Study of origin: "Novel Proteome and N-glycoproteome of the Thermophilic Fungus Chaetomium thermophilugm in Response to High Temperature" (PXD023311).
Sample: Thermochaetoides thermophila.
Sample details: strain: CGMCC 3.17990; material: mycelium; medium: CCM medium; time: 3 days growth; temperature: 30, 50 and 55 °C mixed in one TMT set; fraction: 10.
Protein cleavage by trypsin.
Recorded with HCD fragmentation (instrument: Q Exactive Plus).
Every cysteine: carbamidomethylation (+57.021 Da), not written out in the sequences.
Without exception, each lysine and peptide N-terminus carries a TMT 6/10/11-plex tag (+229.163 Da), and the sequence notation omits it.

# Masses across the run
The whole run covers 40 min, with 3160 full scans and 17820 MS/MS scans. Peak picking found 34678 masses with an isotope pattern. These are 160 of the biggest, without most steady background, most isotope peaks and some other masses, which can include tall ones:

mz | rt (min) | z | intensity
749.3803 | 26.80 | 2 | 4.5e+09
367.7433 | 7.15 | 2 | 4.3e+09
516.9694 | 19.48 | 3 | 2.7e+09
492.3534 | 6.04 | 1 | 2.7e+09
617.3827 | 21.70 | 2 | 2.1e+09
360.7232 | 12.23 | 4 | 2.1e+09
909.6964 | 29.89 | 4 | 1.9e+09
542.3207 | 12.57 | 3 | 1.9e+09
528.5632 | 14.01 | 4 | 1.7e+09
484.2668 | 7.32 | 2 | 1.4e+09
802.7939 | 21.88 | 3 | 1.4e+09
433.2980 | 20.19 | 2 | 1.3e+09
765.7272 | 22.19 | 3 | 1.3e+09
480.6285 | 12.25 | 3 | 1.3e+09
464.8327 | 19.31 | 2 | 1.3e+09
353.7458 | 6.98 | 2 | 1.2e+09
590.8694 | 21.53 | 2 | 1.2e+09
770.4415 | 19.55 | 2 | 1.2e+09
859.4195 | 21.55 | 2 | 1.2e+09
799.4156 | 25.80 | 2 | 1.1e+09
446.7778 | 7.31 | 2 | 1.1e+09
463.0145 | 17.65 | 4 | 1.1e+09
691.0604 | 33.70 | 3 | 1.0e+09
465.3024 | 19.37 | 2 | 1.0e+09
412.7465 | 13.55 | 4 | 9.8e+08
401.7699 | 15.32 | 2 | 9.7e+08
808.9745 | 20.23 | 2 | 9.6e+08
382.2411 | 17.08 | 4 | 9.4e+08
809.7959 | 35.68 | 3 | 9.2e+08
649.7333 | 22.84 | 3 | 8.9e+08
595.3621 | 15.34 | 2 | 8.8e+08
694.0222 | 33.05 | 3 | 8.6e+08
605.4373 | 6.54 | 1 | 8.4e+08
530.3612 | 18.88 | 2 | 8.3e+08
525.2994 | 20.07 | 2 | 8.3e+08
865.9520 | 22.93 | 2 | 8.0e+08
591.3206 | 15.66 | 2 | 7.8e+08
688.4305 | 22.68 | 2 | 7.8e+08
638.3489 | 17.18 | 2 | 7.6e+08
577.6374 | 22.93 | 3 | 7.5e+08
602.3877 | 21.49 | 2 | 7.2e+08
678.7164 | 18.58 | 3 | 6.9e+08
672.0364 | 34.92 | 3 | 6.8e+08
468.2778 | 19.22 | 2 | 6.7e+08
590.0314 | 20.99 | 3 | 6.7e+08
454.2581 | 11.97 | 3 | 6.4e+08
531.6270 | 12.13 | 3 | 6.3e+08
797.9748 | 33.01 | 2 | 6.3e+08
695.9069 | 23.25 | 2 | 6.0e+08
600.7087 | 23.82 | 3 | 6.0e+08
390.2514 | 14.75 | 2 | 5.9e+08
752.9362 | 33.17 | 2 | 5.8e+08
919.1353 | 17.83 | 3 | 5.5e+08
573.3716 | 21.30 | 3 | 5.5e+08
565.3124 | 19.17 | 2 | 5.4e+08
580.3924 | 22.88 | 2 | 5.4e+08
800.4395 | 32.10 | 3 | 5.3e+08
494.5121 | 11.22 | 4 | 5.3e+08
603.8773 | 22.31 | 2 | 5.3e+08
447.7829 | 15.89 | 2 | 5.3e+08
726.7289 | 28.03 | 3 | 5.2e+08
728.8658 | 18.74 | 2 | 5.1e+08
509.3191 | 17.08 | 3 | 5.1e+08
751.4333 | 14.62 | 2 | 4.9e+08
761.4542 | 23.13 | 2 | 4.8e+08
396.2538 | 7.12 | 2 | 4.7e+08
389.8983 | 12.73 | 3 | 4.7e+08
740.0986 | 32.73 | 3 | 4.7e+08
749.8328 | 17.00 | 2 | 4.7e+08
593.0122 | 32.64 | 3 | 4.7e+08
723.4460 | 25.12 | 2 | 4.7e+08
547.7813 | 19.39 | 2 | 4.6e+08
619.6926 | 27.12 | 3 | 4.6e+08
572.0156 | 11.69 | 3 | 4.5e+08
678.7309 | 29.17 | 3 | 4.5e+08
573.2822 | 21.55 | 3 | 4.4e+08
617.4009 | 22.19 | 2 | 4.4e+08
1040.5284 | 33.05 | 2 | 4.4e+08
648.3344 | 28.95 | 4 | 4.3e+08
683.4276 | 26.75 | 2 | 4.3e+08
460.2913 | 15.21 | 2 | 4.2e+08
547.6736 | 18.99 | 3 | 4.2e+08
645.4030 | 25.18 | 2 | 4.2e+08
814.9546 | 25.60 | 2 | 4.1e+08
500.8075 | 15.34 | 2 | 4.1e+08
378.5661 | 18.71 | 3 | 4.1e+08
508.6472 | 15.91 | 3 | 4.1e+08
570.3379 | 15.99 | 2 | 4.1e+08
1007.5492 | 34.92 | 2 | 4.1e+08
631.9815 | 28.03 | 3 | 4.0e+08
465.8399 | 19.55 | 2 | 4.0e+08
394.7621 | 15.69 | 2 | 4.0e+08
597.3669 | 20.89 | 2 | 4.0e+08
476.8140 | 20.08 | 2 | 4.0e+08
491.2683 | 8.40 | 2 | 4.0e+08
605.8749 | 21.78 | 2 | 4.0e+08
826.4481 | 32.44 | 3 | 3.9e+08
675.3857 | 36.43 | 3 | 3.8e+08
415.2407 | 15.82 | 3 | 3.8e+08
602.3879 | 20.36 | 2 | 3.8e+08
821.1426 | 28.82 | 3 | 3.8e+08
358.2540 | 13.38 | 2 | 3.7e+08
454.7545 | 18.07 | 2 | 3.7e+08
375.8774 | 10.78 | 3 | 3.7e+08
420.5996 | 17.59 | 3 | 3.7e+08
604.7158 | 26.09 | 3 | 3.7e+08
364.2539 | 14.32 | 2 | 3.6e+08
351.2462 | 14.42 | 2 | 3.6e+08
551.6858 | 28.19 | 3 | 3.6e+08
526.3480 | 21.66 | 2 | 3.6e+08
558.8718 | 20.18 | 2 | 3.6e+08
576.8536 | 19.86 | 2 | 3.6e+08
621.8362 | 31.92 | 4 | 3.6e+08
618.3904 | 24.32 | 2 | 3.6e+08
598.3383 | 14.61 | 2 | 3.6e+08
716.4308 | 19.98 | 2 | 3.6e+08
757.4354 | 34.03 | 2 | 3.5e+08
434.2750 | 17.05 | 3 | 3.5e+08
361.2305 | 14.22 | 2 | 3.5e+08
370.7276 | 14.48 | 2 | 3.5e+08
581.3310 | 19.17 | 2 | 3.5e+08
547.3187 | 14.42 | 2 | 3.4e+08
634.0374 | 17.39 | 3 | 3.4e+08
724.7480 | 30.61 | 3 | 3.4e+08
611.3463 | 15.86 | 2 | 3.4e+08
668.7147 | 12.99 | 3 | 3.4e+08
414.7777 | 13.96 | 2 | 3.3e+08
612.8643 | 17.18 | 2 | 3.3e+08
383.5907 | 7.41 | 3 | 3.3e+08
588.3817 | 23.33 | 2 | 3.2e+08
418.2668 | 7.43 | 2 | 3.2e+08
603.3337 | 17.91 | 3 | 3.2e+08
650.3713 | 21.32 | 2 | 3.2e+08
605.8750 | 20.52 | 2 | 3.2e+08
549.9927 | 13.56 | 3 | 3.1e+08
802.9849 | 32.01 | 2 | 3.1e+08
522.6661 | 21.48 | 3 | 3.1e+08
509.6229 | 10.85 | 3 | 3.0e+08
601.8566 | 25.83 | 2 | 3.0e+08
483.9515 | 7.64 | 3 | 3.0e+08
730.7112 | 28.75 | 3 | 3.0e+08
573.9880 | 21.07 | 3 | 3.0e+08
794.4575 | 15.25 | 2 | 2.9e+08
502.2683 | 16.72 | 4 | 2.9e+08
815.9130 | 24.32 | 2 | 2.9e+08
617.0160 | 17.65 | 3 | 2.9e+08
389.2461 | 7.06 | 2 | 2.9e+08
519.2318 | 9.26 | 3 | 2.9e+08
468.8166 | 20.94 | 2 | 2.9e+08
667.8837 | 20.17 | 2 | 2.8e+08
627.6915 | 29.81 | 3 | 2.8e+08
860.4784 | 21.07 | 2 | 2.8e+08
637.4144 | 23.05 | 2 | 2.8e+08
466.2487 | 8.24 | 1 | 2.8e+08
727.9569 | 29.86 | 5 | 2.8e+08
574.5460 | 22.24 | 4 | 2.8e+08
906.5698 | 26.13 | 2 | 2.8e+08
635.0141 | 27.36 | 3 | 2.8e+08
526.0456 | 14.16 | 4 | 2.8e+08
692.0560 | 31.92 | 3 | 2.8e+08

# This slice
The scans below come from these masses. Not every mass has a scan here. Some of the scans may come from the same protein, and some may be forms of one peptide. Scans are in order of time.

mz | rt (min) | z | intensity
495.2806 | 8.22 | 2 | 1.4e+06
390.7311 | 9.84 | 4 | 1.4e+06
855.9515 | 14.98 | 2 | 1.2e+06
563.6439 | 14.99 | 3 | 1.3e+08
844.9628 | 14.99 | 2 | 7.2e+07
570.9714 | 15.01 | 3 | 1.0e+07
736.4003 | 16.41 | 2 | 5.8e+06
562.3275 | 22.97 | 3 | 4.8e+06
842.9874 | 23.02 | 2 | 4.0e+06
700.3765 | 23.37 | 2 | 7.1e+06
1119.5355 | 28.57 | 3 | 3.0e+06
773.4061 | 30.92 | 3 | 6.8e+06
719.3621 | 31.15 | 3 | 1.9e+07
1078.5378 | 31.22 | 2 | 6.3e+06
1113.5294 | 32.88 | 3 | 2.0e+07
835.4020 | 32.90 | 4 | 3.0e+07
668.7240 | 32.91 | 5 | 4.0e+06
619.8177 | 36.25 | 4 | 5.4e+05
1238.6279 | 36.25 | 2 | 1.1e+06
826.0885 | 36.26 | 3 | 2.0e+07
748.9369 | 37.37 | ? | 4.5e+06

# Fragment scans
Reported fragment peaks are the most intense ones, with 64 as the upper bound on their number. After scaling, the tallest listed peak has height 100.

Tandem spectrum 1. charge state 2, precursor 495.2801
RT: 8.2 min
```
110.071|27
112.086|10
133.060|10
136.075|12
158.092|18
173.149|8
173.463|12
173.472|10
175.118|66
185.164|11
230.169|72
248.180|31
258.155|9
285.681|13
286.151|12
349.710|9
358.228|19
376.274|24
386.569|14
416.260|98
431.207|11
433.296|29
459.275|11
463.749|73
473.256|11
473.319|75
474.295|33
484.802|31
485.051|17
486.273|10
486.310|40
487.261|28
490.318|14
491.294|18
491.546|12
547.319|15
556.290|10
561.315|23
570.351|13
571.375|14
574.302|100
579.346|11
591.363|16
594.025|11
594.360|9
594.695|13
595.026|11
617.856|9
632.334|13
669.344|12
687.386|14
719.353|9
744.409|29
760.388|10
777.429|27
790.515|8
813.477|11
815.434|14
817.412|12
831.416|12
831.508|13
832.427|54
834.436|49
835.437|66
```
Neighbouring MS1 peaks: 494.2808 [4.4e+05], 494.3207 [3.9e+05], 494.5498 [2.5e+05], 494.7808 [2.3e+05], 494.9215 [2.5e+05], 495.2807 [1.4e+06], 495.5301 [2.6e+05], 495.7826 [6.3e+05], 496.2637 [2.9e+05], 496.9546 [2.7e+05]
Peak assignments: 175.118: y1 +R, 416.260: y4 +IGA, 632.334: y6 +TD, 358.228: b1 +Q, 459.275: b2 +T, 574.302: b3 +D, 687.386: b4 +I, 744.409: b5 +G, 158.092: y1-NH3, 286.151: y3-NH3, 556.290: b3-H2O, 486.273: precursor-H2O^2+, 112.086: R-NH3 immonium, 230.169: tag ion
Peptide call: QTDIGAR
Certainty: probable
From: HTH CENPB-type domain-containing protein (CTHT_0024110, G0S5A4, Chaetomium thermophilum)

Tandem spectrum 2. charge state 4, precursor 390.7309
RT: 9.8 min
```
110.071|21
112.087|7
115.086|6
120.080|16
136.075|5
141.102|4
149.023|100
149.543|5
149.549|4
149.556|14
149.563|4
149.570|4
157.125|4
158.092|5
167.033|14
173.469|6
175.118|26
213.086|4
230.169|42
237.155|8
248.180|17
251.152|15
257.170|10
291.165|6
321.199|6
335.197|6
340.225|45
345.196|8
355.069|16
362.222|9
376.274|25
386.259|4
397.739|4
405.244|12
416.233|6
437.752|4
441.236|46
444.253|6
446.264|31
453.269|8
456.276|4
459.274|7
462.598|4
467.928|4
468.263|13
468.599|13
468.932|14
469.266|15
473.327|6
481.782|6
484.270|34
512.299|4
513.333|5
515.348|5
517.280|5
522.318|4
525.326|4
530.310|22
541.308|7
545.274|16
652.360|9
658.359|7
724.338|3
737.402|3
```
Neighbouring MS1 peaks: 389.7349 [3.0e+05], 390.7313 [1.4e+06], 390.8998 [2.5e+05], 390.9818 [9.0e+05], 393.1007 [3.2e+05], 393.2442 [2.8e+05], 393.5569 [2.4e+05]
Peak assignments: 175.118: y1 +R, 340.225: y3^2+ +FK, 397.739: y4^2+ +D, 446.264: y5^2+ +P, 481.782: y6^2+ +A, 530.310: y7^2+ +P, 345.196: b1 +D, 251.152: b2^2+ +R, 335.197: b4^2+ +PA, 441.236: b6^2+ +PD, 462.598: b8^3+ +FK, 158.092: y1-NH3, 515.348: y2-NH3, 437.752: y5-NH3^2+, 484.270: b2-NH3, 291.165: b3-NH3^2+, 652.360: b4-NH3, 112.087: R-NH3 immonium, 120.080: F immonium, 230.169: tag ion
Peptide call: DRPAPDFKR
Certainty: secure
From: Uncharacterized protein (CTHT_0034830, G0S6G4, Chaetomium thermophilum)

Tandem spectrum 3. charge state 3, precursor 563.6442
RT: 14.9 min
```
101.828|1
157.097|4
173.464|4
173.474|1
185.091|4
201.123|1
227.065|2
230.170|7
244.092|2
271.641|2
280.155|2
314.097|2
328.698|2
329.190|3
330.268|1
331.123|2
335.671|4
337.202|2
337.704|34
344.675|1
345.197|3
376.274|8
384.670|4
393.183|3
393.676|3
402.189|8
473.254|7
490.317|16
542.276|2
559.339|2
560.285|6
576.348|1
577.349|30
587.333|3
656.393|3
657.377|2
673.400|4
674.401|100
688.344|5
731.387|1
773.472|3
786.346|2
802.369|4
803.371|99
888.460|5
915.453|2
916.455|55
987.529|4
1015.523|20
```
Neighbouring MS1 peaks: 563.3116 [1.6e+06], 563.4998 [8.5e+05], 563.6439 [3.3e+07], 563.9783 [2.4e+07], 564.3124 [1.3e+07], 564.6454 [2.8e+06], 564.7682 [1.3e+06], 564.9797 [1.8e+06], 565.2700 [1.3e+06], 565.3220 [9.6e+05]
Peak assignments: 376.274: y1 +K, 490.317: y2 +N, 577.349: y3 +S, 674.401: y4 +P, 337.704: y4^2+, 773.472: y5 +V, 345.197: b1 +D, 473.254: b2 +Q, 560.285: b3 +S, 688.344: b4 +Q, 803.371: b5 +D, 916.455: b6 +L, 1015.523: b7 +V, 559.339: y3-H2O, 656.393: y4-H2O, 657.377: y4-NH3, 328.698: y4-H2O^2+, 329.190: y4-NH3^2+, 542.276: b3-H2O, 786.346: b5-NH3, 888.460: a6, 987.529: a7, 157.097: internal PS-CO, 185.091: internal PS, 244.092: internal QD, 331.123: internal SQD, 230.170: tag ion
Peptide call: DQSQDLVPSNK
Certainty: secure
From: 2,3-bisphosphoglycerate-independent phosphoglycerate mutase (CTHT_0016420, G0S293, Chaetomium thermophilum)

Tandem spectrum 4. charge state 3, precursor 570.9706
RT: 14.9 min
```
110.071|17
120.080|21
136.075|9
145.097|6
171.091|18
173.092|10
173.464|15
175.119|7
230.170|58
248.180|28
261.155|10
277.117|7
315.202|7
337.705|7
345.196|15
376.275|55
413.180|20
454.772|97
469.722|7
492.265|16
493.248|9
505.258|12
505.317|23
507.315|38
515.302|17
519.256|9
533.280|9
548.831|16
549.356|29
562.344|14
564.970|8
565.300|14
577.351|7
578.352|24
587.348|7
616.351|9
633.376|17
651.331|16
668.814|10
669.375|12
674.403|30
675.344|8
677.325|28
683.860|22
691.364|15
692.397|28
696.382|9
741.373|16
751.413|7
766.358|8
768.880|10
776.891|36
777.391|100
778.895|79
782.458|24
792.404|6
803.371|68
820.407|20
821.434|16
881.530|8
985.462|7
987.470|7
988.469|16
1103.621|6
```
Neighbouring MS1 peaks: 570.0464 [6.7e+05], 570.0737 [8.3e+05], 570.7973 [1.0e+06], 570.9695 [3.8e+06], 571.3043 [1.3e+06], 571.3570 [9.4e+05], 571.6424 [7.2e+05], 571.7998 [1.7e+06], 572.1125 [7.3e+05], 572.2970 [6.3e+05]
Peak assignments: -
Peptide call: no confident match

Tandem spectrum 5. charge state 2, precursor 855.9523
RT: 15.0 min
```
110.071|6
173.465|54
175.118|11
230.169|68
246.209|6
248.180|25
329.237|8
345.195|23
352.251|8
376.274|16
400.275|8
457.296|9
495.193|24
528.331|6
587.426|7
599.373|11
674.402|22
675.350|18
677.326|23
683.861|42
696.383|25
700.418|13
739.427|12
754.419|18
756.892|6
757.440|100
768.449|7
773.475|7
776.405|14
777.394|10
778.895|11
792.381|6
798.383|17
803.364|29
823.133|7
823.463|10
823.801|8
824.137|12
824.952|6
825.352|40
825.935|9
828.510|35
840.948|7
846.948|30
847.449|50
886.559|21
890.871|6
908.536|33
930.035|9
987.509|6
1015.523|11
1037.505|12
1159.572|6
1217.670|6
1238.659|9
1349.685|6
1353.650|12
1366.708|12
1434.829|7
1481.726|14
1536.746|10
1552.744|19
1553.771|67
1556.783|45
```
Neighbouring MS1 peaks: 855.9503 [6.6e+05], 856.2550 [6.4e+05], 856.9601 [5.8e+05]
Compared with scan 3, this peptide measures about 21.98 Da heavier. Shared peaks include scan 3's b1, y1, y4 and y5. Shifted by that mass: scan 3's b5 to 825.352, b7 to 1037.505.
Peak assignments: 376.274: y1 +K, 674.402: y4 +PSN, 773.475: y5 +V, 886.559: y6 +L, 1238.659: y9 +SQD[Cation:Na], 1366.708: y10 +Q, 683.861: y10^2+, 345.195: b1 +D, 825.352: b5, 1037.505: b7 +LV, 1349.685: y10-NH3, 675.350: y10-NH3^2+, 846.948: precursor-H2O^2+, 847.449: precursor-NH3^2+, 230.169: tag ion
Peptide call: DQSQDLVPSNK with a sodium ion in place of a proton (+21.982 Da); the site is not settled
Certainty: probable
From: 2,3-bisphosphoglycerate-independent phosphoglycerate mutase (CTHT_0016420, G0S293, Chaetomium thermophilum)

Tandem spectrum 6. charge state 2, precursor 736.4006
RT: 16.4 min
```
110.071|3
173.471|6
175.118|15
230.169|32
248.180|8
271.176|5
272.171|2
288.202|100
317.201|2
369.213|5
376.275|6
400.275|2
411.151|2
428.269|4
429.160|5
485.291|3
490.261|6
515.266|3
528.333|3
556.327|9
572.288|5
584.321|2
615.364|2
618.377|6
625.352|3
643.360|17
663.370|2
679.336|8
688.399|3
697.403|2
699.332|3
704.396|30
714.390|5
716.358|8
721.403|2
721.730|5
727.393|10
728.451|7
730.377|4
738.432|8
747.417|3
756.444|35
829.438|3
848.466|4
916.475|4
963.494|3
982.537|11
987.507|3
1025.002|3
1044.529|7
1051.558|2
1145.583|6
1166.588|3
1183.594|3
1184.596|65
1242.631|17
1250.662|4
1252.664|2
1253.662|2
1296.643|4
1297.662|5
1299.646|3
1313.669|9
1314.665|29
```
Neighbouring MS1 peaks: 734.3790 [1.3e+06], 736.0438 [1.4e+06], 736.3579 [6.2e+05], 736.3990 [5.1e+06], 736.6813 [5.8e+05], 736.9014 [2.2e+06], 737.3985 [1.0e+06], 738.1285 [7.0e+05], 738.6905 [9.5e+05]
Peak assignments: 175.118: y1 +R, 288.202: y2 +I, 490.261: y4 +SD, 716.358: y6 +PE, 829.438: y7 +L, 916.475: y8 +S, 987.507: y9 +A, 1044.529: y10 +G, 1145.583: y11 +T, 428.269: b2 +PT, 485.291: b3 +G, 556.327: b4 +A, 643.360: b5 +S, 756.444: b6 +L, 982.537: b8 +PE, 1184.596: b10 +SD, 271.176: y2-NH3, 699.332: y6-NH3, 625.352: b5-H2O, 738.432: b6-H2O, 1051.558: b9-H2O, 1166.588: b10-H2O, 400.275: a2, 528.333: a4, 615.364: a5, 728.451: a6, 727.393: precursor-H2O^2+, 369.213: internal ASLP, 429.160: internal PESD, 230.169: tag ion
Peptide call: PTGASLPESDIR
Certainty: secure
From: Glutamate pyruvate transaminase (CTHT_0044020, G0S8Z8, Chaetomium thermophilum)

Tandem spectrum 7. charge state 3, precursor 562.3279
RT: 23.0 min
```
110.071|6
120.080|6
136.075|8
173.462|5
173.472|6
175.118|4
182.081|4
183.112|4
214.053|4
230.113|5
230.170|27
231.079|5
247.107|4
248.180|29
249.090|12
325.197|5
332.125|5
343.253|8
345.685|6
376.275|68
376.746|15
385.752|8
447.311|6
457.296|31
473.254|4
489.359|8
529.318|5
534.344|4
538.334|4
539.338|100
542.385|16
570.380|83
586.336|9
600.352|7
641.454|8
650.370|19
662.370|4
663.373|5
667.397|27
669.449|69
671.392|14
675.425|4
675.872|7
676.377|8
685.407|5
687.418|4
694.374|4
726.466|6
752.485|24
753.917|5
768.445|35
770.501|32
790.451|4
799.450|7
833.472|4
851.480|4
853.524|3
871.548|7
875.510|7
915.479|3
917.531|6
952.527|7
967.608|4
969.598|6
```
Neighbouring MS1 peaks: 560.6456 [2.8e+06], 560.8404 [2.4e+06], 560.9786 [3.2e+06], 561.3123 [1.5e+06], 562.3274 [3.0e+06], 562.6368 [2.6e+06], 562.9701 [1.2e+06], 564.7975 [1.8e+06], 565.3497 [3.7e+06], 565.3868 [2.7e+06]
Peak assignments: 376.275: y1 +K, 539.338: y2 +Y, 667.397: y3 +Q, 768.445: y4 +T, 915.479: y5 +M[Oxidation], 343.253: b1 +I, 457.296: b2 +N, 570.380: b3 +L, 669.449: b4 +V, 770.501: b5 +T, 917.531: b6 +M[Oxidation], 650.370: y3-NH3, 851.480: y5-CH4SO, 952.527: y6-CH4SO, 752.485: b5-H2O, 542.385: a3, 641.454: a4, 230.113: internal TQ, 231.079: internal TM[Oxidation]-H2O, 249.090: internal TM[Oxidation], 136.075: Y immonium, 230.170: tag ion
Peptide call: INLVTM[Oxidation]TQYK
Certainty: secure
From: 2,3-bisphosphoglycerate-independent phosphoglycerate mutase (CTHT_0016420, G0S293, Chaetomium thermophilum)

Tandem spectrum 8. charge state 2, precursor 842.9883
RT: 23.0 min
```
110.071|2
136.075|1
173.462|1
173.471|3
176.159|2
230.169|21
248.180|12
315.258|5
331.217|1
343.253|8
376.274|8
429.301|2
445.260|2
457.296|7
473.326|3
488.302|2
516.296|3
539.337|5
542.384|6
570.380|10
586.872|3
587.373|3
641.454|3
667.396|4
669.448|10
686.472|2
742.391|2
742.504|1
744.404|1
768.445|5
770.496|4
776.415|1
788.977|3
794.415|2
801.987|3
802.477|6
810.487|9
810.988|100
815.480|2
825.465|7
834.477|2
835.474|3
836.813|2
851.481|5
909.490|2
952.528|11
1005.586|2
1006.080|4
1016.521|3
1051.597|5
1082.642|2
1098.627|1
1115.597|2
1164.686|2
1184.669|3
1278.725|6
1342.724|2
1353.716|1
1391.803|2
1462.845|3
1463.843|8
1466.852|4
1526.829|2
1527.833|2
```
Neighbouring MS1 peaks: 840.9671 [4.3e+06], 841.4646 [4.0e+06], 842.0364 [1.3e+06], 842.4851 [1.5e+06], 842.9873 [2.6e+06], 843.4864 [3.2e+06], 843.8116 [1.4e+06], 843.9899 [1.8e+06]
Same neutral mass as scan 7, in a different charge state and at about the same time. Shared peaks include that scan's b2, b3, b4, b5, y1, y2, y3 and y4.
Peak assignments: 376.274: y1 +K, 539.337: y2 +Y, 667.396: y3 +Q, 768.445: y4 +T, 1016.521: y6 +TM[Oxidation], 1115.597: y7 +V, 1342.724: y9 +NL, 343.253: b1 +I, 457.296: b2 +N, 570.380: b3 +L, 669.448: b4 +V, 770.496: b5 +T, 851.481: y5-CH4SO, 952.528: y6-CH4SO, 1051.597: y7-CH4SO, 1164.686: y8-CH4SO, 1278.725: y9-CH4SO, 1082.642: b8-CH4SO, 315.258: a1, 429.301: a2, 542.384: a3, 641.454: a4, 742.504: a5, 810.988: precursor-CH4SO^2+, 834.477: precursor-NH3^2+, 136.075: Y immonium, 230.169: tag ion
Peptide call: INLVTM[Oxidation]TQYK
Certainty: secure
From: 2,3-bisphosphoglycerate-independent phosphoglycerate mutase (CTHT_0016420, G0S293, Chaetomium thermophilum)

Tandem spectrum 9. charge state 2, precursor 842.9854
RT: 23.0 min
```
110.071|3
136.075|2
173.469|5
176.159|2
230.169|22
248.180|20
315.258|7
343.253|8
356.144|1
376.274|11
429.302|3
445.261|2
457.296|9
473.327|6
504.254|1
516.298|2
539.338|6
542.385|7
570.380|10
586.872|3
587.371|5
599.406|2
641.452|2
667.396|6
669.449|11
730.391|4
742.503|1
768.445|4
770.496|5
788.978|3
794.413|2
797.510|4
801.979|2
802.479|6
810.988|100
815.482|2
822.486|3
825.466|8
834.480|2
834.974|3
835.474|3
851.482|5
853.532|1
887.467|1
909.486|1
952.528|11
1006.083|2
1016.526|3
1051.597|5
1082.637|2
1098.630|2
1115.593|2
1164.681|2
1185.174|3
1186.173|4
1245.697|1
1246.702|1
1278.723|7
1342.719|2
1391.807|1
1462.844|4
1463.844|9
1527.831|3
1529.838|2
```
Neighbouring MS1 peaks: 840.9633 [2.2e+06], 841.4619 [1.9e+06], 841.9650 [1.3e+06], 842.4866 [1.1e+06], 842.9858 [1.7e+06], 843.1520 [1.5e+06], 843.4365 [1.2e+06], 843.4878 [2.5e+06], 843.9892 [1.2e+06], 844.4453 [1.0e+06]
Same neutral mass as scan 7, in a different charge state and at about the same time. Recurring here: scan 7's b2, b3, b4, b5, y1, y2, y3 and y4.
Peak assignments: 376.274: y1 +K, 539.338: y2 +Y, 667.396: y3 +Q, 768.445: y4 +T, 1016.526: y6 +TM[Oxidation], 1115.593: y7 +V, 1342.719: y9 +NL, 343.253: b1 +I, 457.296: b2 +N, 570.380: b3 +L, 669.449: b4 +V, 770.496: b5 +T, 851.482: y5-CH4SO, 952.528: y6-CH4SO, 1051.597: y7-CH4SO, 1164.681: y8-CH4SO, 1278.723: y9-CH4SO, 853.532: b6-CH4SO, 1082.637: b8-CH4SO, 1245.697: b9-CH4SO, 315.258: a1, 429.302: a2, 542.385: a3, 641.452: a4, 742.503: a5, 810.988: precursor-CH4SO^2+, 834.480: precursor-NH3^2+, 136.075: Y immonium, 230.169: tag ion, 834.974: precursor-NH3^2+ 13C, 835.474: precursor-NH3^2+ 13C2, 1246.702: b9-CH4SO 13C
Peptide call: INLVTM[Oxidation]TQYK
Certainty: secure
From: 2,3-bisphosphoglycerate-independent phosphoglycerate mutase (CTHT_0016420, G0S293, Chaetomium thermophilum)

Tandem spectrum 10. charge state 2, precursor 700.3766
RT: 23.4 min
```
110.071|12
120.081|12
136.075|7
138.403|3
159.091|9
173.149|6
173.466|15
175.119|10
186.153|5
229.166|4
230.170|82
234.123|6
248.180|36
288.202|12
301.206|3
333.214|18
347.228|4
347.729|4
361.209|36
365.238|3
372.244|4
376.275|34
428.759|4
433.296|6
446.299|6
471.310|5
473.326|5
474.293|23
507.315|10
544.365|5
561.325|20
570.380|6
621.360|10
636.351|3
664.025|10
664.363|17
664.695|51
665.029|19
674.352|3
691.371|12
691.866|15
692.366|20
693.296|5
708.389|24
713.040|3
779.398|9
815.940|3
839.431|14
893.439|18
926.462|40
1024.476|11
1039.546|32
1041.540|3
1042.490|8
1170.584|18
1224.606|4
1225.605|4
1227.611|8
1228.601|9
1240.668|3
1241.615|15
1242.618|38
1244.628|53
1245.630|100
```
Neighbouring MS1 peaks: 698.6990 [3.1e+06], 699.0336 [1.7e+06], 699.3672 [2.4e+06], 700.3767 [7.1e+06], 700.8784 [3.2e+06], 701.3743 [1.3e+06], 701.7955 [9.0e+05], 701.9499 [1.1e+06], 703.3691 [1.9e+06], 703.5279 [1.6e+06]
Peak assignments: 376.275: y1 +K, 507.315: y2 +M, 621.360: y3 +N, 708.389: y4 +S, 839.431: y5 +M, 926.462: y6 +S, 1039.546: y7 +L, 361.209: b1 +M, 474.293: b2 +L, 561.325: b3 +S, 692.366: b4 +M, 779.398: b5 +S, 893.439: b6 +N, 1024.476: b7 +M, 674.352: b4-H2O, 333.214: a1, 446.299: a2, 691.371: precursor-H2O^2+, 691.866: precursor-NH3^2+, 230.170: tag ion
Peptide call: MLSMSNMK
Certainty: secure
From: Uncharacterized protein (CTHT_0028760, G0S7T6, Chaetomium thermophilum)

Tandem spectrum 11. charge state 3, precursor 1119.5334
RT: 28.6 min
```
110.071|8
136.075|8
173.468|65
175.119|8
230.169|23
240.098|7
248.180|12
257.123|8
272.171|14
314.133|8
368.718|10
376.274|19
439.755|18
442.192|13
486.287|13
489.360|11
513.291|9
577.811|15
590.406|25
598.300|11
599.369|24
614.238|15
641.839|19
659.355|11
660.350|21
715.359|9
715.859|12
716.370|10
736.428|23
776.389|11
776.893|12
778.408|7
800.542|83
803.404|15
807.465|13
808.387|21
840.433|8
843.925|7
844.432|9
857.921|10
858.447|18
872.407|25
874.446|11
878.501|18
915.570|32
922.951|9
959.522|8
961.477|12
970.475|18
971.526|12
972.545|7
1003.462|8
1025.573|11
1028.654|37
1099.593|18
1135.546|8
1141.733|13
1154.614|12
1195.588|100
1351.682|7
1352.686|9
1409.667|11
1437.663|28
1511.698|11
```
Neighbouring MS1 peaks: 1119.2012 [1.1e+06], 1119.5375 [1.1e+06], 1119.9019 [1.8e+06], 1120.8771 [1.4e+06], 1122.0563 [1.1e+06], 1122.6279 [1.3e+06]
Peak assignments: 175.119: y1 +R, 272.171: y2 +P, 970.475: y8, 1195.588: y10 +PQ, 598.300: y10^2+, 1351.682: y12 +GV, 1511.698: y13 +C, 486.287: b3 +ANA, 599.369: b4 +L, 736.428: b5 +H, 368.718: b5^2+, 807.465: b6 +A, 878.501: b7 +A, 439.755: b7^2+, 1025.573: b8 +F, 513.291: b8^2+, 1154.614: b9 +E, 577.811: b9^2+, 641.839: b10^2+ +Q, 715.359: b11^2+ +M[Oxidation], 808.387: b13^2+ +EG, 857.921: b14^2+ +V, 110.071: H immonium, 136.075: Y immonium, 230.169: tag ion, 715.859: b11^2+ 13C, 1352.686: y12 13C
Peptide call: ANALHAAFEQM[Oxidation]EGVECGVPQGSMYLFPR picked at isotope +2
Certainty: secure
From: Glutamate pyruvate transaminase (CTHT_0044020, G0S8Z8, Chaetomium thermophilum)

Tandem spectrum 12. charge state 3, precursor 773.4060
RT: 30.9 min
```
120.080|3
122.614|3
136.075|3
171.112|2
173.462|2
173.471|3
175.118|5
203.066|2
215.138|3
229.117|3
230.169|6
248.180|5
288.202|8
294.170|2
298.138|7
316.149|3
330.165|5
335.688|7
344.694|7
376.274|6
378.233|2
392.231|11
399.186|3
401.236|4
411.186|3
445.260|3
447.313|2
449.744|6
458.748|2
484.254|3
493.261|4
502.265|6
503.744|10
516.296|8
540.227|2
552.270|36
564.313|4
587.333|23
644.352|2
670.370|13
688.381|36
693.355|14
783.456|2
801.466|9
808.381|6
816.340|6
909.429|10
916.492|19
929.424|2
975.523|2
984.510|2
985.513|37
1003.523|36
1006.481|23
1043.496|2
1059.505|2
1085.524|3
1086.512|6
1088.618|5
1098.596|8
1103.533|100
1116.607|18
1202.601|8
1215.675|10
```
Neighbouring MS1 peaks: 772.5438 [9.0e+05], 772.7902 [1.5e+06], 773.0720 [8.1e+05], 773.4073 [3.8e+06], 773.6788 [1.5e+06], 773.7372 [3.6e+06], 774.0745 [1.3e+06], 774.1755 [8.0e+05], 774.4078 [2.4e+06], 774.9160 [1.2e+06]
Peak assignments: 175.118: y1 +R, 288.202: y2 +L, 564.313: y4 +FE, 693.355: y5 +E, 808.381: y6 +D, 909.429: y7 +T, 1006.481: y8 +P, 503.744: y8^2+, 1103.533: y9 +P, 552.270: y9^2+, 1202.601: y10 +V, 445.260: b2 +SQ, 516.296: b3 +A, 587.333: b4 +A, 688.381: b5 +T, 801.466: b6 +L, 916.492: b7 +D, 1003.523: b8 +S, 1116.607: b9 +L, 1215.675: b10 +V, 1085.524: y9-H2O, 1086.512: y9-NH3, 670.370: b5-H2O, 783.456: b6-H2O, 985.513: b8-H2O, 1098.596: b9-H2O, 975.523: a8, 1088.618: a9, 203.066: internal DS, 215.138: internal TL, 229.117: internal LD, 298.138: internal LDS-H2O, 316.149: internal LDS, 330.165: internal TLD, 411.186: internal PPTD, 540.227: internal PPTDE, 120.080: F immonium, 230.169: tag ion
Peptide call: SQAATLDSLVPPTDEFELR
Certainty: secure
From: MICOS complex subunit MIC12 (CTHT_0051960, G0SDJ0, Chaetomium thermophilum)

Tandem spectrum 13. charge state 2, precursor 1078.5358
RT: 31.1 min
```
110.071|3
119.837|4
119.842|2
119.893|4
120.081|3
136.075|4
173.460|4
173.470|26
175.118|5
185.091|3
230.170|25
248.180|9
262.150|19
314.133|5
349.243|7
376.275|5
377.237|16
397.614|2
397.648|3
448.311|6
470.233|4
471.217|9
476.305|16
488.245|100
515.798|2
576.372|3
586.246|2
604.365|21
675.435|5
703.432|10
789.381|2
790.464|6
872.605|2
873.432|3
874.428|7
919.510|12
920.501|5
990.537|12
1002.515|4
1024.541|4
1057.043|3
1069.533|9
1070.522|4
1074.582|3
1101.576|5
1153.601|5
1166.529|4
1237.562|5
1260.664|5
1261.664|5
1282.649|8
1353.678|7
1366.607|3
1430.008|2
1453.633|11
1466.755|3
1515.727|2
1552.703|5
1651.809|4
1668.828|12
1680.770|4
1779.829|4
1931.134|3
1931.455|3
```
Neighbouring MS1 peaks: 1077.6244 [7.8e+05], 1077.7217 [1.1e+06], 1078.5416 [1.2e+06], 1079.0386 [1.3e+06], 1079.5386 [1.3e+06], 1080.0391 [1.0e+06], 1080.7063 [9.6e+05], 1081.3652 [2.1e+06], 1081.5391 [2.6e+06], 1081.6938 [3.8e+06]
Peak assignments: 175.118: y1 +R, 262.150: y2 +S, 488.245: y4 +PE, 874.428: y8, 1166.529: y10 +YE, 1237.562: y11 +A, 1366.607: y12 +E, 1453.633: y13 +S, 1552.703: y14 +V, 1680.770: y15 +Q, 1779.829: y16 +V, 377.237: b1 +F, 476.305: b2 +V, 604.365: b3 +Q, 703.432: b4 +V, 790.464: b5 +S, 919.510: b6 +E, 990.537: b7 +A, 1153.601: b8 +Y, 1282.649: b9 +E, 1353.678: b10 +A, 1466.755: b11 +L, 1668.828: b13 +SD, 470.233: y4-H2O, 471.217: y4-NH3, 586.246: y5-NH3, 1651.809: b13-NH3, 349.243: a1, 448.311: a2, 576.372: a3, 675.435: a4, 1069.533: precursor-H2O^2+, 314.133: internal PES, 120.081: F immonium, 136.075: Y immonium, 230.170: tag ion
Peptide call: FVQVSEAYEALSDPESR
Certainty: secure
From: Uncharacterized protein (CTHT_0063730, G0SEH1, Chaetomium thermophilum)

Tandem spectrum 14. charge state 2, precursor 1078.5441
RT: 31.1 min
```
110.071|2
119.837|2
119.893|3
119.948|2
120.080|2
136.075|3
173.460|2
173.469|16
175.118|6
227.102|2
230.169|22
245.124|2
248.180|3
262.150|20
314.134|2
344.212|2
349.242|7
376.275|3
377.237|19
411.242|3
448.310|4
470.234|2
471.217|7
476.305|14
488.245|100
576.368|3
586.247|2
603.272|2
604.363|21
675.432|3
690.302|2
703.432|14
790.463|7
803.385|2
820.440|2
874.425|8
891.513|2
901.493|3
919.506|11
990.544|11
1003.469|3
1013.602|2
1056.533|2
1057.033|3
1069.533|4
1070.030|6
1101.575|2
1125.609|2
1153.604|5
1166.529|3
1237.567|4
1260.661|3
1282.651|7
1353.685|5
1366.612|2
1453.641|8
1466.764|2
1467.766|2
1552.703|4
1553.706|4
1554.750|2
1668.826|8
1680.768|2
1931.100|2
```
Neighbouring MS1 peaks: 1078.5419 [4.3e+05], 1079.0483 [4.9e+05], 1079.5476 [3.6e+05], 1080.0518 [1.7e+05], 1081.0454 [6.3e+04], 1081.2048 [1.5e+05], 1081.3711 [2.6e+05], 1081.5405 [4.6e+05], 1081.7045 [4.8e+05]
Same precursor as scan 13 and at about the same time. The peaks in common include scan 13's y4, y8, y10, y11, y12, y13, y14 and y15.
Peak assignments: 175.118: y1 +R, 262.150: y2 +S, 488.245: y4 +PE, 603.272: y5 +D, 690.302: y6 +S, 803.385: y7 +L, 874.425: y8 +A, 1003.469: y9 +E, 1166.529: y10 +Y, 1237.567: y11 +A, 1366.612: y12 +E, 1453.641: y13 +S, 1552.703: y14 +V, 1680.768: y15 +Q, 377.237: b1 +F, 476.305: b2 +V, 604.363: b3 +Q, 703.432: b4 +V, 790.463: b5 +S, 919.506: b6 +E, 990.544: b7 +A, 1153.604: b8 +Y, 1282.651: b9 +E, 1353.685: b10 +A, 1466.764: b11 +L, 1668.826: b13 +SD, 245.124: y2-NH3, 470.234: y4-H2O, 471.217: y4-NH3, 586.247: y5-NH3, 901.493: b6-H2O, 349.242: a1, 448.310: a2, 576.368: a3, 675.432: a4, 891.513: a6, 1125.609: a8, 1069.533: precursor-H2O^2+, 1070.030: precursor-NH3^2+, 227.102: internal PE, 314.134: internal PES, 120.080: F immonium, 136.075: Y immonium, 230.169: tag ion, 1467.766: b11 13C, 1553.706: y14 13C
Peptide call: FVQVSEAYEALSDPESR
Certainty: probable
From: Uncharacterized protein (CTHT_0063730, G0SEH1, Chaetomium thermophilum)

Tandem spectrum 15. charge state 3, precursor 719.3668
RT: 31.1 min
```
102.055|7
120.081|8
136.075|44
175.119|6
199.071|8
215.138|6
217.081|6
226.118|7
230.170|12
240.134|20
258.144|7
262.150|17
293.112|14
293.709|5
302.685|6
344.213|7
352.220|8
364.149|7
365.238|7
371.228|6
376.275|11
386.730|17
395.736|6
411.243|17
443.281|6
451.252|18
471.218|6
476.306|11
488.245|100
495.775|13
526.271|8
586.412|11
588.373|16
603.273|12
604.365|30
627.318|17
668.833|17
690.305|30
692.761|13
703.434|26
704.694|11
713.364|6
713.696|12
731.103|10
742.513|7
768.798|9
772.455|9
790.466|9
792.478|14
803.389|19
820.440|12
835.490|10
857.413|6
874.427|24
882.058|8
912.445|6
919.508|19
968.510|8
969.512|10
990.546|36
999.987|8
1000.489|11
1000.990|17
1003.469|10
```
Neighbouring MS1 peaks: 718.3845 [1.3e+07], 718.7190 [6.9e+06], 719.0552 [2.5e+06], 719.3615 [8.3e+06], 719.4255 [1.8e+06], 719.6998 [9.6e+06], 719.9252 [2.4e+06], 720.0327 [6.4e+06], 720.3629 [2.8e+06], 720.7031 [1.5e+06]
The same neutral mass as scan 14, in a different charge state and at about the same time. Recurring here: scan 14's y1, y2, y4, y5, y6, y7, y8 and y9.
Peak assignments: 175.119: y1 +R, 262.150: y2 +S, 488.245: y4 +PE, 603.273: y5 +D, 690.305: y6 +S, 803.389: y7 +L, 874.427: y8 +A, 1003.469: y9 +E, 476.306: b2 +FV, 604.365: b3 +Q, 703.434: b4 +V, 790.466: b5 +S, 919.508: b6 +E, 990.546: b7 +A, 471.218: y4-NH3, 772.455: b5-H2O, 713.364: precursor-H2O^3+, 199.071: internal SE-H2O, 217.081: internal SE, 293.112: internal YE, 364.149: internal EAY, 102.055: E immonium, 120.081: F immonium, 136.075: Y immonium, 230.170: tag ion, 713.696: precursor-H2O^3+ 13C
Peptide call: FVQVSEAYEALSDPESR
Certainty: probable
From: Uncharacterized protein (CTHT_0063730, G0SEH1, Chaetomium thermophilum)

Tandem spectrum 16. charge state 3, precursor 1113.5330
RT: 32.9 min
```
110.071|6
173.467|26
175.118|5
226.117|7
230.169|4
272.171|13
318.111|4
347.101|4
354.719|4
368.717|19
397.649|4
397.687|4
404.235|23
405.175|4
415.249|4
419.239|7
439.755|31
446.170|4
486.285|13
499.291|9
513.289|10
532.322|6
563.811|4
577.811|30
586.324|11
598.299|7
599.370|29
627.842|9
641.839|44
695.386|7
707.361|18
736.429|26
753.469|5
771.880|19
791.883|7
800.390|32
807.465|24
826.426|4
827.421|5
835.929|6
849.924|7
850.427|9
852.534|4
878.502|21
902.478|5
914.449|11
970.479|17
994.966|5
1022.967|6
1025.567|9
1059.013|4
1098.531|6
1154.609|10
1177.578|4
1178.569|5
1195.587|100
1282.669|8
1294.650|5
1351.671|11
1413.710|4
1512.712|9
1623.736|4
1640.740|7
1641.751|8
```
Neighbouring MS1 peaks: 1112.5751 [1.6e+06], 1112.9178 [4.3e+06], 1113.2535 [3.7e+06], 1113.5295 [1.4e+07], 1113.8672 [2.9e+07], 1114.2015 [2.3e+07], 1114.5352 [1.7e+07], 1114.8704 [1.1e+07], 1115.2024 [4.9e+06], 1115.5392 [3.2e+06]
Peak assignments: 175.118: y1 +R, 272.171: y2 +P, 419.239: y3 +F, 532.322: y4 +L, 695.386: y5 +Y, 826.426: y6 +M, 970.479: y8 +GS, 1098.531: y9 +Q, 1195.587: y10 +P, 598.299: y10^2+, 1294.650: y11 +V, 1351.671: y12 +G, 1640.740: y14 +EC, 415.249: b2 +AN, 486.285: b3 +A, 599.370: b4 +L, 736.429: b5 +H, 368.717: b5^2+, 807.465: b6 +A, 404.235: b6^2+, 878.502: b7 +A, 439.755: b7^2+, 1025.567: b8 +F, 513.289: b8^2+, 1154.609: b9 +E, 577.811: b9^2+, 1282.669: b10 +Q, 641.839: b10^2+, 1413.710: b11 +M, 707.361: b11^2+, 771.880: b12^2+ +E, 800.390: b13^2+ +G, 849.924: b14^2+ +V, 914.449: b15^2+ +E, 1022.967: b17^2+ +CG, 1177.578: y10-H2O, 1178.569: y10-NH3, 1623.736: y14-NH3, 791.883: b13-NH3^2+, 226.117: internal PQ, 318.111: internal MEG, 347.101: internal ECG, 405.175: internal FEQ, 446.170: internal QMEG, 110.071: H immonium, 230.169: tag ion, 850.427: b14^2+ 13C, 1641.751: y14 13C
Peptide call: ANALHAAFEQMEGVECGVPQGSMYLFPR
Certainty: secure
From: Glutamate pyruvate transaminase (CTHT_0044020, G0S8Z8, Chaetomium thermophilum)

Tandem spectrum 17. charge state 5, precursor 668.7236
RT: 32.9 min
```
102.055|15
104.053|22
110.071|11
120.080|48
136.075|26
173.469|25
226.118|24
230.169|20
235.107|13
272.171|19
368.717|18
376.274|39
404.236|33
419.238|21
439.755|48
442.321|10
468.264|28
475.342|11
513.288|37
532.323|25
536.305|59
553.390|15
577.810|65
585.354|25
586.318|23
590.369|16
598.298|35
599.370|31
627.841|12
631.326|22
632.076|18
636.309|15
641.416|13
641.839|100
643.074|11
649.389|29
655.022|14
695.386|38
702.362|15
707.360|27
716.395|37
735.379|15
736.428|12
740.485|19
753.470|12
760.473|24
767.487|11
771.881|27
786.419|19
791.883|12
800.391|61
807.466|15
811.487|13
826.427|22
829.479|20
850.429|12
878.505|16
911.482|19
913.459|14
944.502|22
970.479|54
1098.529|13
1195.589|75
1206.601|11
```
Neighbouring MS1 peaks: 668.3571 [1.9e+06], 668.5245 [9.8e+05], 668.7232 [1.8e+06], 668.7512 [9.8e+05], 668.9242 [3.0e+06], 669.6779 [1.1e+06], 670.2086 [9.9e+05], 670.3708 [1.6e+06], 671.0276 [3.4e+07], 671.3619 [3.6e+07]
Peak assignments: 272.171: y2 +PR, 419.238: y3 +F, 532.323: y4 +L, 695.386: y5 +Y, 826.427: y6 +M, 913.459: y7 +S, 970.479: y8 +G, 1098.529: y9 +Q, 1195.589: y10 +P, 598.298: y10^2+, 599.370: b4, 736.428: b5 +H, 368.717: b5^2+, 807.466: b6 +A, 404.236: b6^2+, 878.505: b7 +A, 439.755: b7^2+, 513.288: b8^2+ +F, 577.810: b9^2+ +E, 641.839: b10^2+ +Q, 707.360: b11^2+ +M, 771.881: b12^2+ +E, 800.391: b13^2+ +G, 791.883: b13-NH3^2+, 226.118: internal PQ, 102.055: E immonium, 104.053: M immonium, 110.071: H immonium, 120.080: F immonium, 136.075: Y immonium, 230.169: tag ion
Peptide call: ANALHAAFEQMEGVECGVPQGSMYLFPR picked at isotope +1
Certainty: secure
From: Glutamate pyruvate transaminase (CTHT_0044020, G0S8Z8, Chaetomium thermophilum)

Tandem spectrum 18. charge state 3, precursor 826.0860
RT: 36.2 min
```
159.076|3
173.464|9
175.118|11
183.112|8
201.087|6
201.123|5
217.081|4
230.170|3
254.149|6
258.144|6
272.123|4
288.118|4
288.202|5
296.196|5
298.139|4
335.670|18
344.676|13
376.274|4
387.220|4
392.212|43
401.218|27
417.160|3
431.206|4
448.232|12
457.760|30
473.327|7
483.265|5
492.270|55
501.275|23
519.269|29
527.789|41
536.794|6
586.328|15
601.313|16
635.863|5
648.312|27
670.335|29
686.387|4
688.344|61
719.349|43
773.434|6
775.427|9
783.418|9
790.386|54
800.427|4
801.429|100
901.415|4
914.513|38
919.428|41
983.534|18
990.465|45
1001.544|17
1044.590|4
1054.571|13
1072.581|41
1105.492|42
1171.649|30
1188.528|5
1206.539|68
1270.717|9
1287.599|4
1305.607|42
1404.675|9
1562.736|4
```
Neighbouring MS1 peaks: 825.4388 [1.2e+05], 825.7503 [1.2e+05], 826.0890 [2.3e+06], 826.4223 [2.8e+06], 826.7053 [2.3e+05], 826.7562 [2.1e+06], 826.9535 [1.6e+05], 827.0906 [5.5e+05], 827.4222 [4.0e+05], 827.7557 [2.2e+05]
Peak assignments: 175.118: y1 +R, 288.202: y2 +L, 448.232: y3 +C, 519.269: y4 +A, 648.312: y5 +E, 719.349: y6 +A, 790.386: y7 +A, 919.428: y8 +E, 990.465: y9 +A, 1105.492: y10 +D, 1206.539: y11 +T, 1305.607: y12 +V, 1404.675: y13 +V, 1562.736: y15 +SA, 601.313: b4, 688.344: b5 +S, 801.429: b6 +L, 914.513: b7 +I, 1001.544: b8 +S, 1072.581: b9 +A, 1171.649: b10 +V, 1270.717: b11 +V, 431.206: y3-NH3, 901.415: y8-H2O, 1188.528: y11-H2O, 1287.599: y12-H2O, 670.335: b5-H2O, 783.418: b6-H2O, 983.534: b8-H2O, 1054.571: b9-H2O, 773.434: a6, 1044.590: a9, 159.076: internal SA, 183.112: internal SL-H2O, 201.087: internal AE, 201.123: internal SL, 217.081: internal TD, 258.144: internal SAV, 272.123: internal AEA, 288.118: internal TDA, 417.160: internal TDAE, 230.170: tag ion
Peptide call: EGGQSLISAVVTDAEAAEACLR
Certainty: secure
From: L-serine ammonia-lyase (CTHT_0061490, G0SFB8, Chaetomium thermophilum)

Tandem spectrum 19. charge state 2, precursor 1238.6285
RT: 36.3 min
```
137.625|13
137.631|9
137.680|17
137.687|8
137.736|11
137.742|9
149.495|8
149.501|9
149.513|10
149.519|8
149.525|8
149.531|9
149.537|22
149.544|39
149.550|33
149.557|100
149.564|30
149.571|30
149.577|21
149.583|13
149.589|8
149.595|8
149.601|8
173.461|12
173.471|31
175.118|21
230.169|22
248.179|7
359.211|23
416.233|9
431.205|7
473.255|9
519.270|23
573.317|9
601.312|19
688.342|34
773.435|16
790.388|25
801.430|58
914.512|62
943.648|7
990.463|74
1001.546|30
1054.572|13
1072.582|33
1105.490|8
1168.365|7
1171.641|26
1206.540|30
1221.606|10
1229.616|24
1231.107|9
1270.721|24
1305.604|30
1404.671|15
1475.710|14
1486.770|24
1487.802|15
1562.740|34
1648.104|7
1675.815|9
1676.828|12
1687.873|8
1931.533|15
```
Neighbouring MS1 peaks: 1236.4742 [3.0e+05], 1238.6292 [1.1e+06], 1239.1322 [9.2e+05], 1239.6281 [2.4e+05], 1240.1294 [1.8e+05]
Same neutral mass as scan 18, in a different charge state and at about the same time. The peaks in common include scan 18's y4, y7, y9, y10, y11, y12, y13 and y15.
Peak assignments: 175.118: y1 +R, 519.270: y4 +ACL, 790.388: y7 +AAE, 990.463: y9 +AE, 1105.490: y10 +D, 1206.540: y11 +T, 1305.604: y12 +V, 1404.671: y13 +V, 1475.710: y14 +A, 1562.740: y15 +S, 1675.815: y16 +I, 359.211: b1 +E, 416.233: b2 +G, 473.255: b3 +G, 601.312: b4 +Q, 688.342: b5 +S, 801.430: b6 +L, 914.512: b7 +I, 1001.546: b8 +S, 1072.582: b9 +A, 1171.641: b10 +V, 1270.721: b11 +V, 431.205: y3-NH3, 1054.572: b9-H2O, 573.317: a4, 773.435: a6, 1229.616: precursor-H2O^2+, 230.169: tag ion, 1676.828: y16 13C
Peptide call: EGGQSLISAVVTDAEAAEACLR
Certainty: secure
From: L-serine ammonia-lyase (CTHT_0061490, G0SFB8, Chaetomium thermophilum)

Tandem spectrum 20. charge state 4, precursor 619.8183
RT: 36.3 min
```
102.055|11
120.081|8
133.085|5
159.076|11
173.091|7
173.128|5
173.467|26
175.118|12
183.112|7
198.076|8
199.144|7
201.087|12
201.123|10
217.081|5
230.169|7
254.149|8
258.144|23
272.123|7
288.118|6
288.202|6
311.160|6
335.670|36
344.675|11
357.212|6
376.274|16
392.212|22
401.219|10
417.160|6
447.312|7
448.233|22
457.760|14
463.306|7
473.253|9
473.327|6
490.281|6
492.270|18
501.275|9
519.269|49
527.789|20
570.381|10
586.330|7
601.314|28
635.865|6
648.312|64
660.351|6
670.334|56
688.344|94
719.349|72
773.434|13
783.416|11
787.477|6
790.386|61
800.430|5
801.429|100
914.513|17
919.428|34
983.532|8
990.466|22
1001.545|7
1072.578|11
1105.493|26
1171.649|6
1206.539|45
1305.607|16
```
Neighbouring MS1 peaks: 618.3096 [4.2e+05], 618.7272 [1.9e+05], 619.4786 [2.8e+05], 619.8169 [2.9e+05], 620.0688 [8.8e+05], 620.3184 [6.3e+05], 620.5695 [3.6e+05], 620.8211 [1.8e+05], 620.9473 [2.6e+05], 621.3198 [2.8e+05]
The same neutral mass as scan 19, in a different charge state and at about the same time. Shared peaks include scan 19's b10, y1, y4, y7, y9, y10, y11 and y12.
Peak assignments: 175.118: y1 +R, 288.202: y2 +L, 448.233: y3 +C, 519.269: y4 +A, 648.312: y5 +E, 719.349: y6 +A, 790.386: y7 +A, 919.428: y8 +E, 990.466: y9 +A, 1105.493: y10 +D, 1206.539: y11 +T, 1305.607: y12 +V, 473.253: b3 +EGG, 601.314: b4 +Q, 688.344: b5 +S, 801.429: b6 +L, 914.513: b7 +I, 1001.545: b8 +S, 1072.578: b9 +A, 1171.649: b10 +V, 670.334: b5-H2O, 783.416: b6-H2O, 983.532: b8-H2O, 660.351: a5, 773.434: a6, 159.076: internal SA, 173.091: internal AE-CO, 173.128: internal SL-CO, 183.112: internal SL-H2O, 199.144: internal VV, 201.087: internal AE, 201.123: internal SL, 217.081: internal TD, 258.144: internal SAV, 272.123: internal AEA, 288.118: internal TDA, 357.212: internal SAVV, 417.160: internal TDAE, 102.055: E immonium, 230.169: tag ion
Peptide call: EGGQSLISAVVTDAEAAEACLR
Certainty: secure
From: L-serine ammonia-lyase (CTHT_0061490, G0SFB8, Chaetomium thermophilum)

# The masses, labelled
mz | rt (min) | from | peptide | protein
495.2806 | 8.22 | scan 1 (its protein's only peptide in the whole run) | QTDIGAR | HTH CENPB-type domain-containing protein (G0S5A4) (rests on one peptide)
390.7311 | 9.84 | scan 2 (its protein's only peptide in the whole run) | DRPAPDFKR | Uncharacterized protein (G0S6G4) (rests on one peptide)
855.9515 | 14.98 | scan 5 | DQSQDLVPSNK + a sodium ion in place of a proton (+21.982 Da) (site open) | 2,3-bisphosphoglycerate-independent phosphoglycerate mutase (G0S293)
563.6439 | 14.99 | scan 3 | DQSQDLVPSNK | 2,3-bisphosphoglycerate-independent phosphoglycerate mutase (G0S293)
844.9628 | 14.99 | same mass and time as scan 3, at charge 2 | DQSQDLVPSNK | 2,3-bisphosphoglycerate-independent phosphoglycerate mutase (G0S293)
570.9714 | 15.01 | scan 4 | not assigned | -
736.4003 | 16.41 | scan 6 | PTGASLPESDIR | Glutamate pyruvate transaminase (G0S8Z8)
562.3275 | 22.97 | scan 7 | INLVTM[Oxidation]TQYK | 2,3-bisphosphoglycerate-independent phosphoglycerate mutase (G0S293)
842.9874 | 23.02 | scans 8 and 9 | INLVTM[Oxidation]TQYK | 2,3-bisphosphoglycerate-independent phosphoglycerate mutase (G0S293)
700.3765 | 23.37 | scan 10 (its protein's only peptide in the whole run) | MLSMSNMK | Uncharacterized protein (G0S7T6) (rests on one peptide)
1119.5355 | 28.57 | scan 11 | ANALHAAFEQM[Oxidation]EGVECGVPQGSMYLFPR picked at isotope +2 | Glutamate pyruvate transaminase (G0S8Z8)
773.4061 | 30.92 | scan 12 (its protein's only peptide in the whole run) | SQAATLDSLVPPTDEFELR | MICOS complex subunit MIC12 (G0SDJ0) (rests on one peptide)
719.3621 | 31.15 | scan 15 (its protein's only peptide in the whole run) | FVQVSEAYEALSDPESR | Uncharacterized protein (G0SEH1) (rests on one peptide)
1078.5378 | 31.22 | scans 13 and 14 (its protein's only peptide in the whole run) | FVQVSEAYEALSDPESR | Uncharacterized protein (G0SEH1) (rests on one peptide)
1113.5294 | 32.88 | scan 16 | ANALHAAFEQMEGVECGVPQGSMYLFPR | Glutamate pyruvate transaminase (G0S8Z8)
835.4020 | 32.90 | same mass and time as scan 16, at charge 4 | ANALHAAFEQMEGVECGVPQGSMYLFPR | Glutamate pyruvate transaminase (G0S8Z8)
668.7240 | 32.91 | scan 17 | ANALHAAFEQMEGVECGVPQGSMYLFPR picked at isotope +1 | Glutamate pyruvate transaminase (G0S8Z8)
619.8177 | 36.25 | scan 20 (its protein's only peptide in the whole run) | EGGQSLISAVVTDAEAAEACLR | L-serine ammonia-lyase (G0SFB8) (rests on one peptide)
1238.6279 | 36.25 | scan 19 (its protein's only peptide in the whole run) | EGGQSLISAVVTDAEAAEACLR | L-serine ammonia-lyase (G0SFB8) (rests on one peptide)
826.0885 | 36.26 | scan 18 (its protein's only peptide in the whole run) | EGGQSLISAVVTDAEAAEACLR | L-serine ammonia-lyase (G0SFB8) (rests on one peptide)
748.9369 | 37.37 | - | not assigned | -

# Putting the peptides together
- Scans 3, 5, 7, 8 and 9: 2 peptides of 2,3-bisphosphoglycerate-independent phosphoglycerate mutase (CTHT_0016420, G0S293, Chaetomium thermophilum). These scans cover residues 289-298 and 357-367 of its 519 residues.
- Scans 6, 11, 16 and 17: 2 peptides of Glutamate pyruvate transaminase (CTHT_0044020, G0S8Z8, Chaetomium thermophilum). These scans cover residues 238-249 and 384-411 of its 488 residues.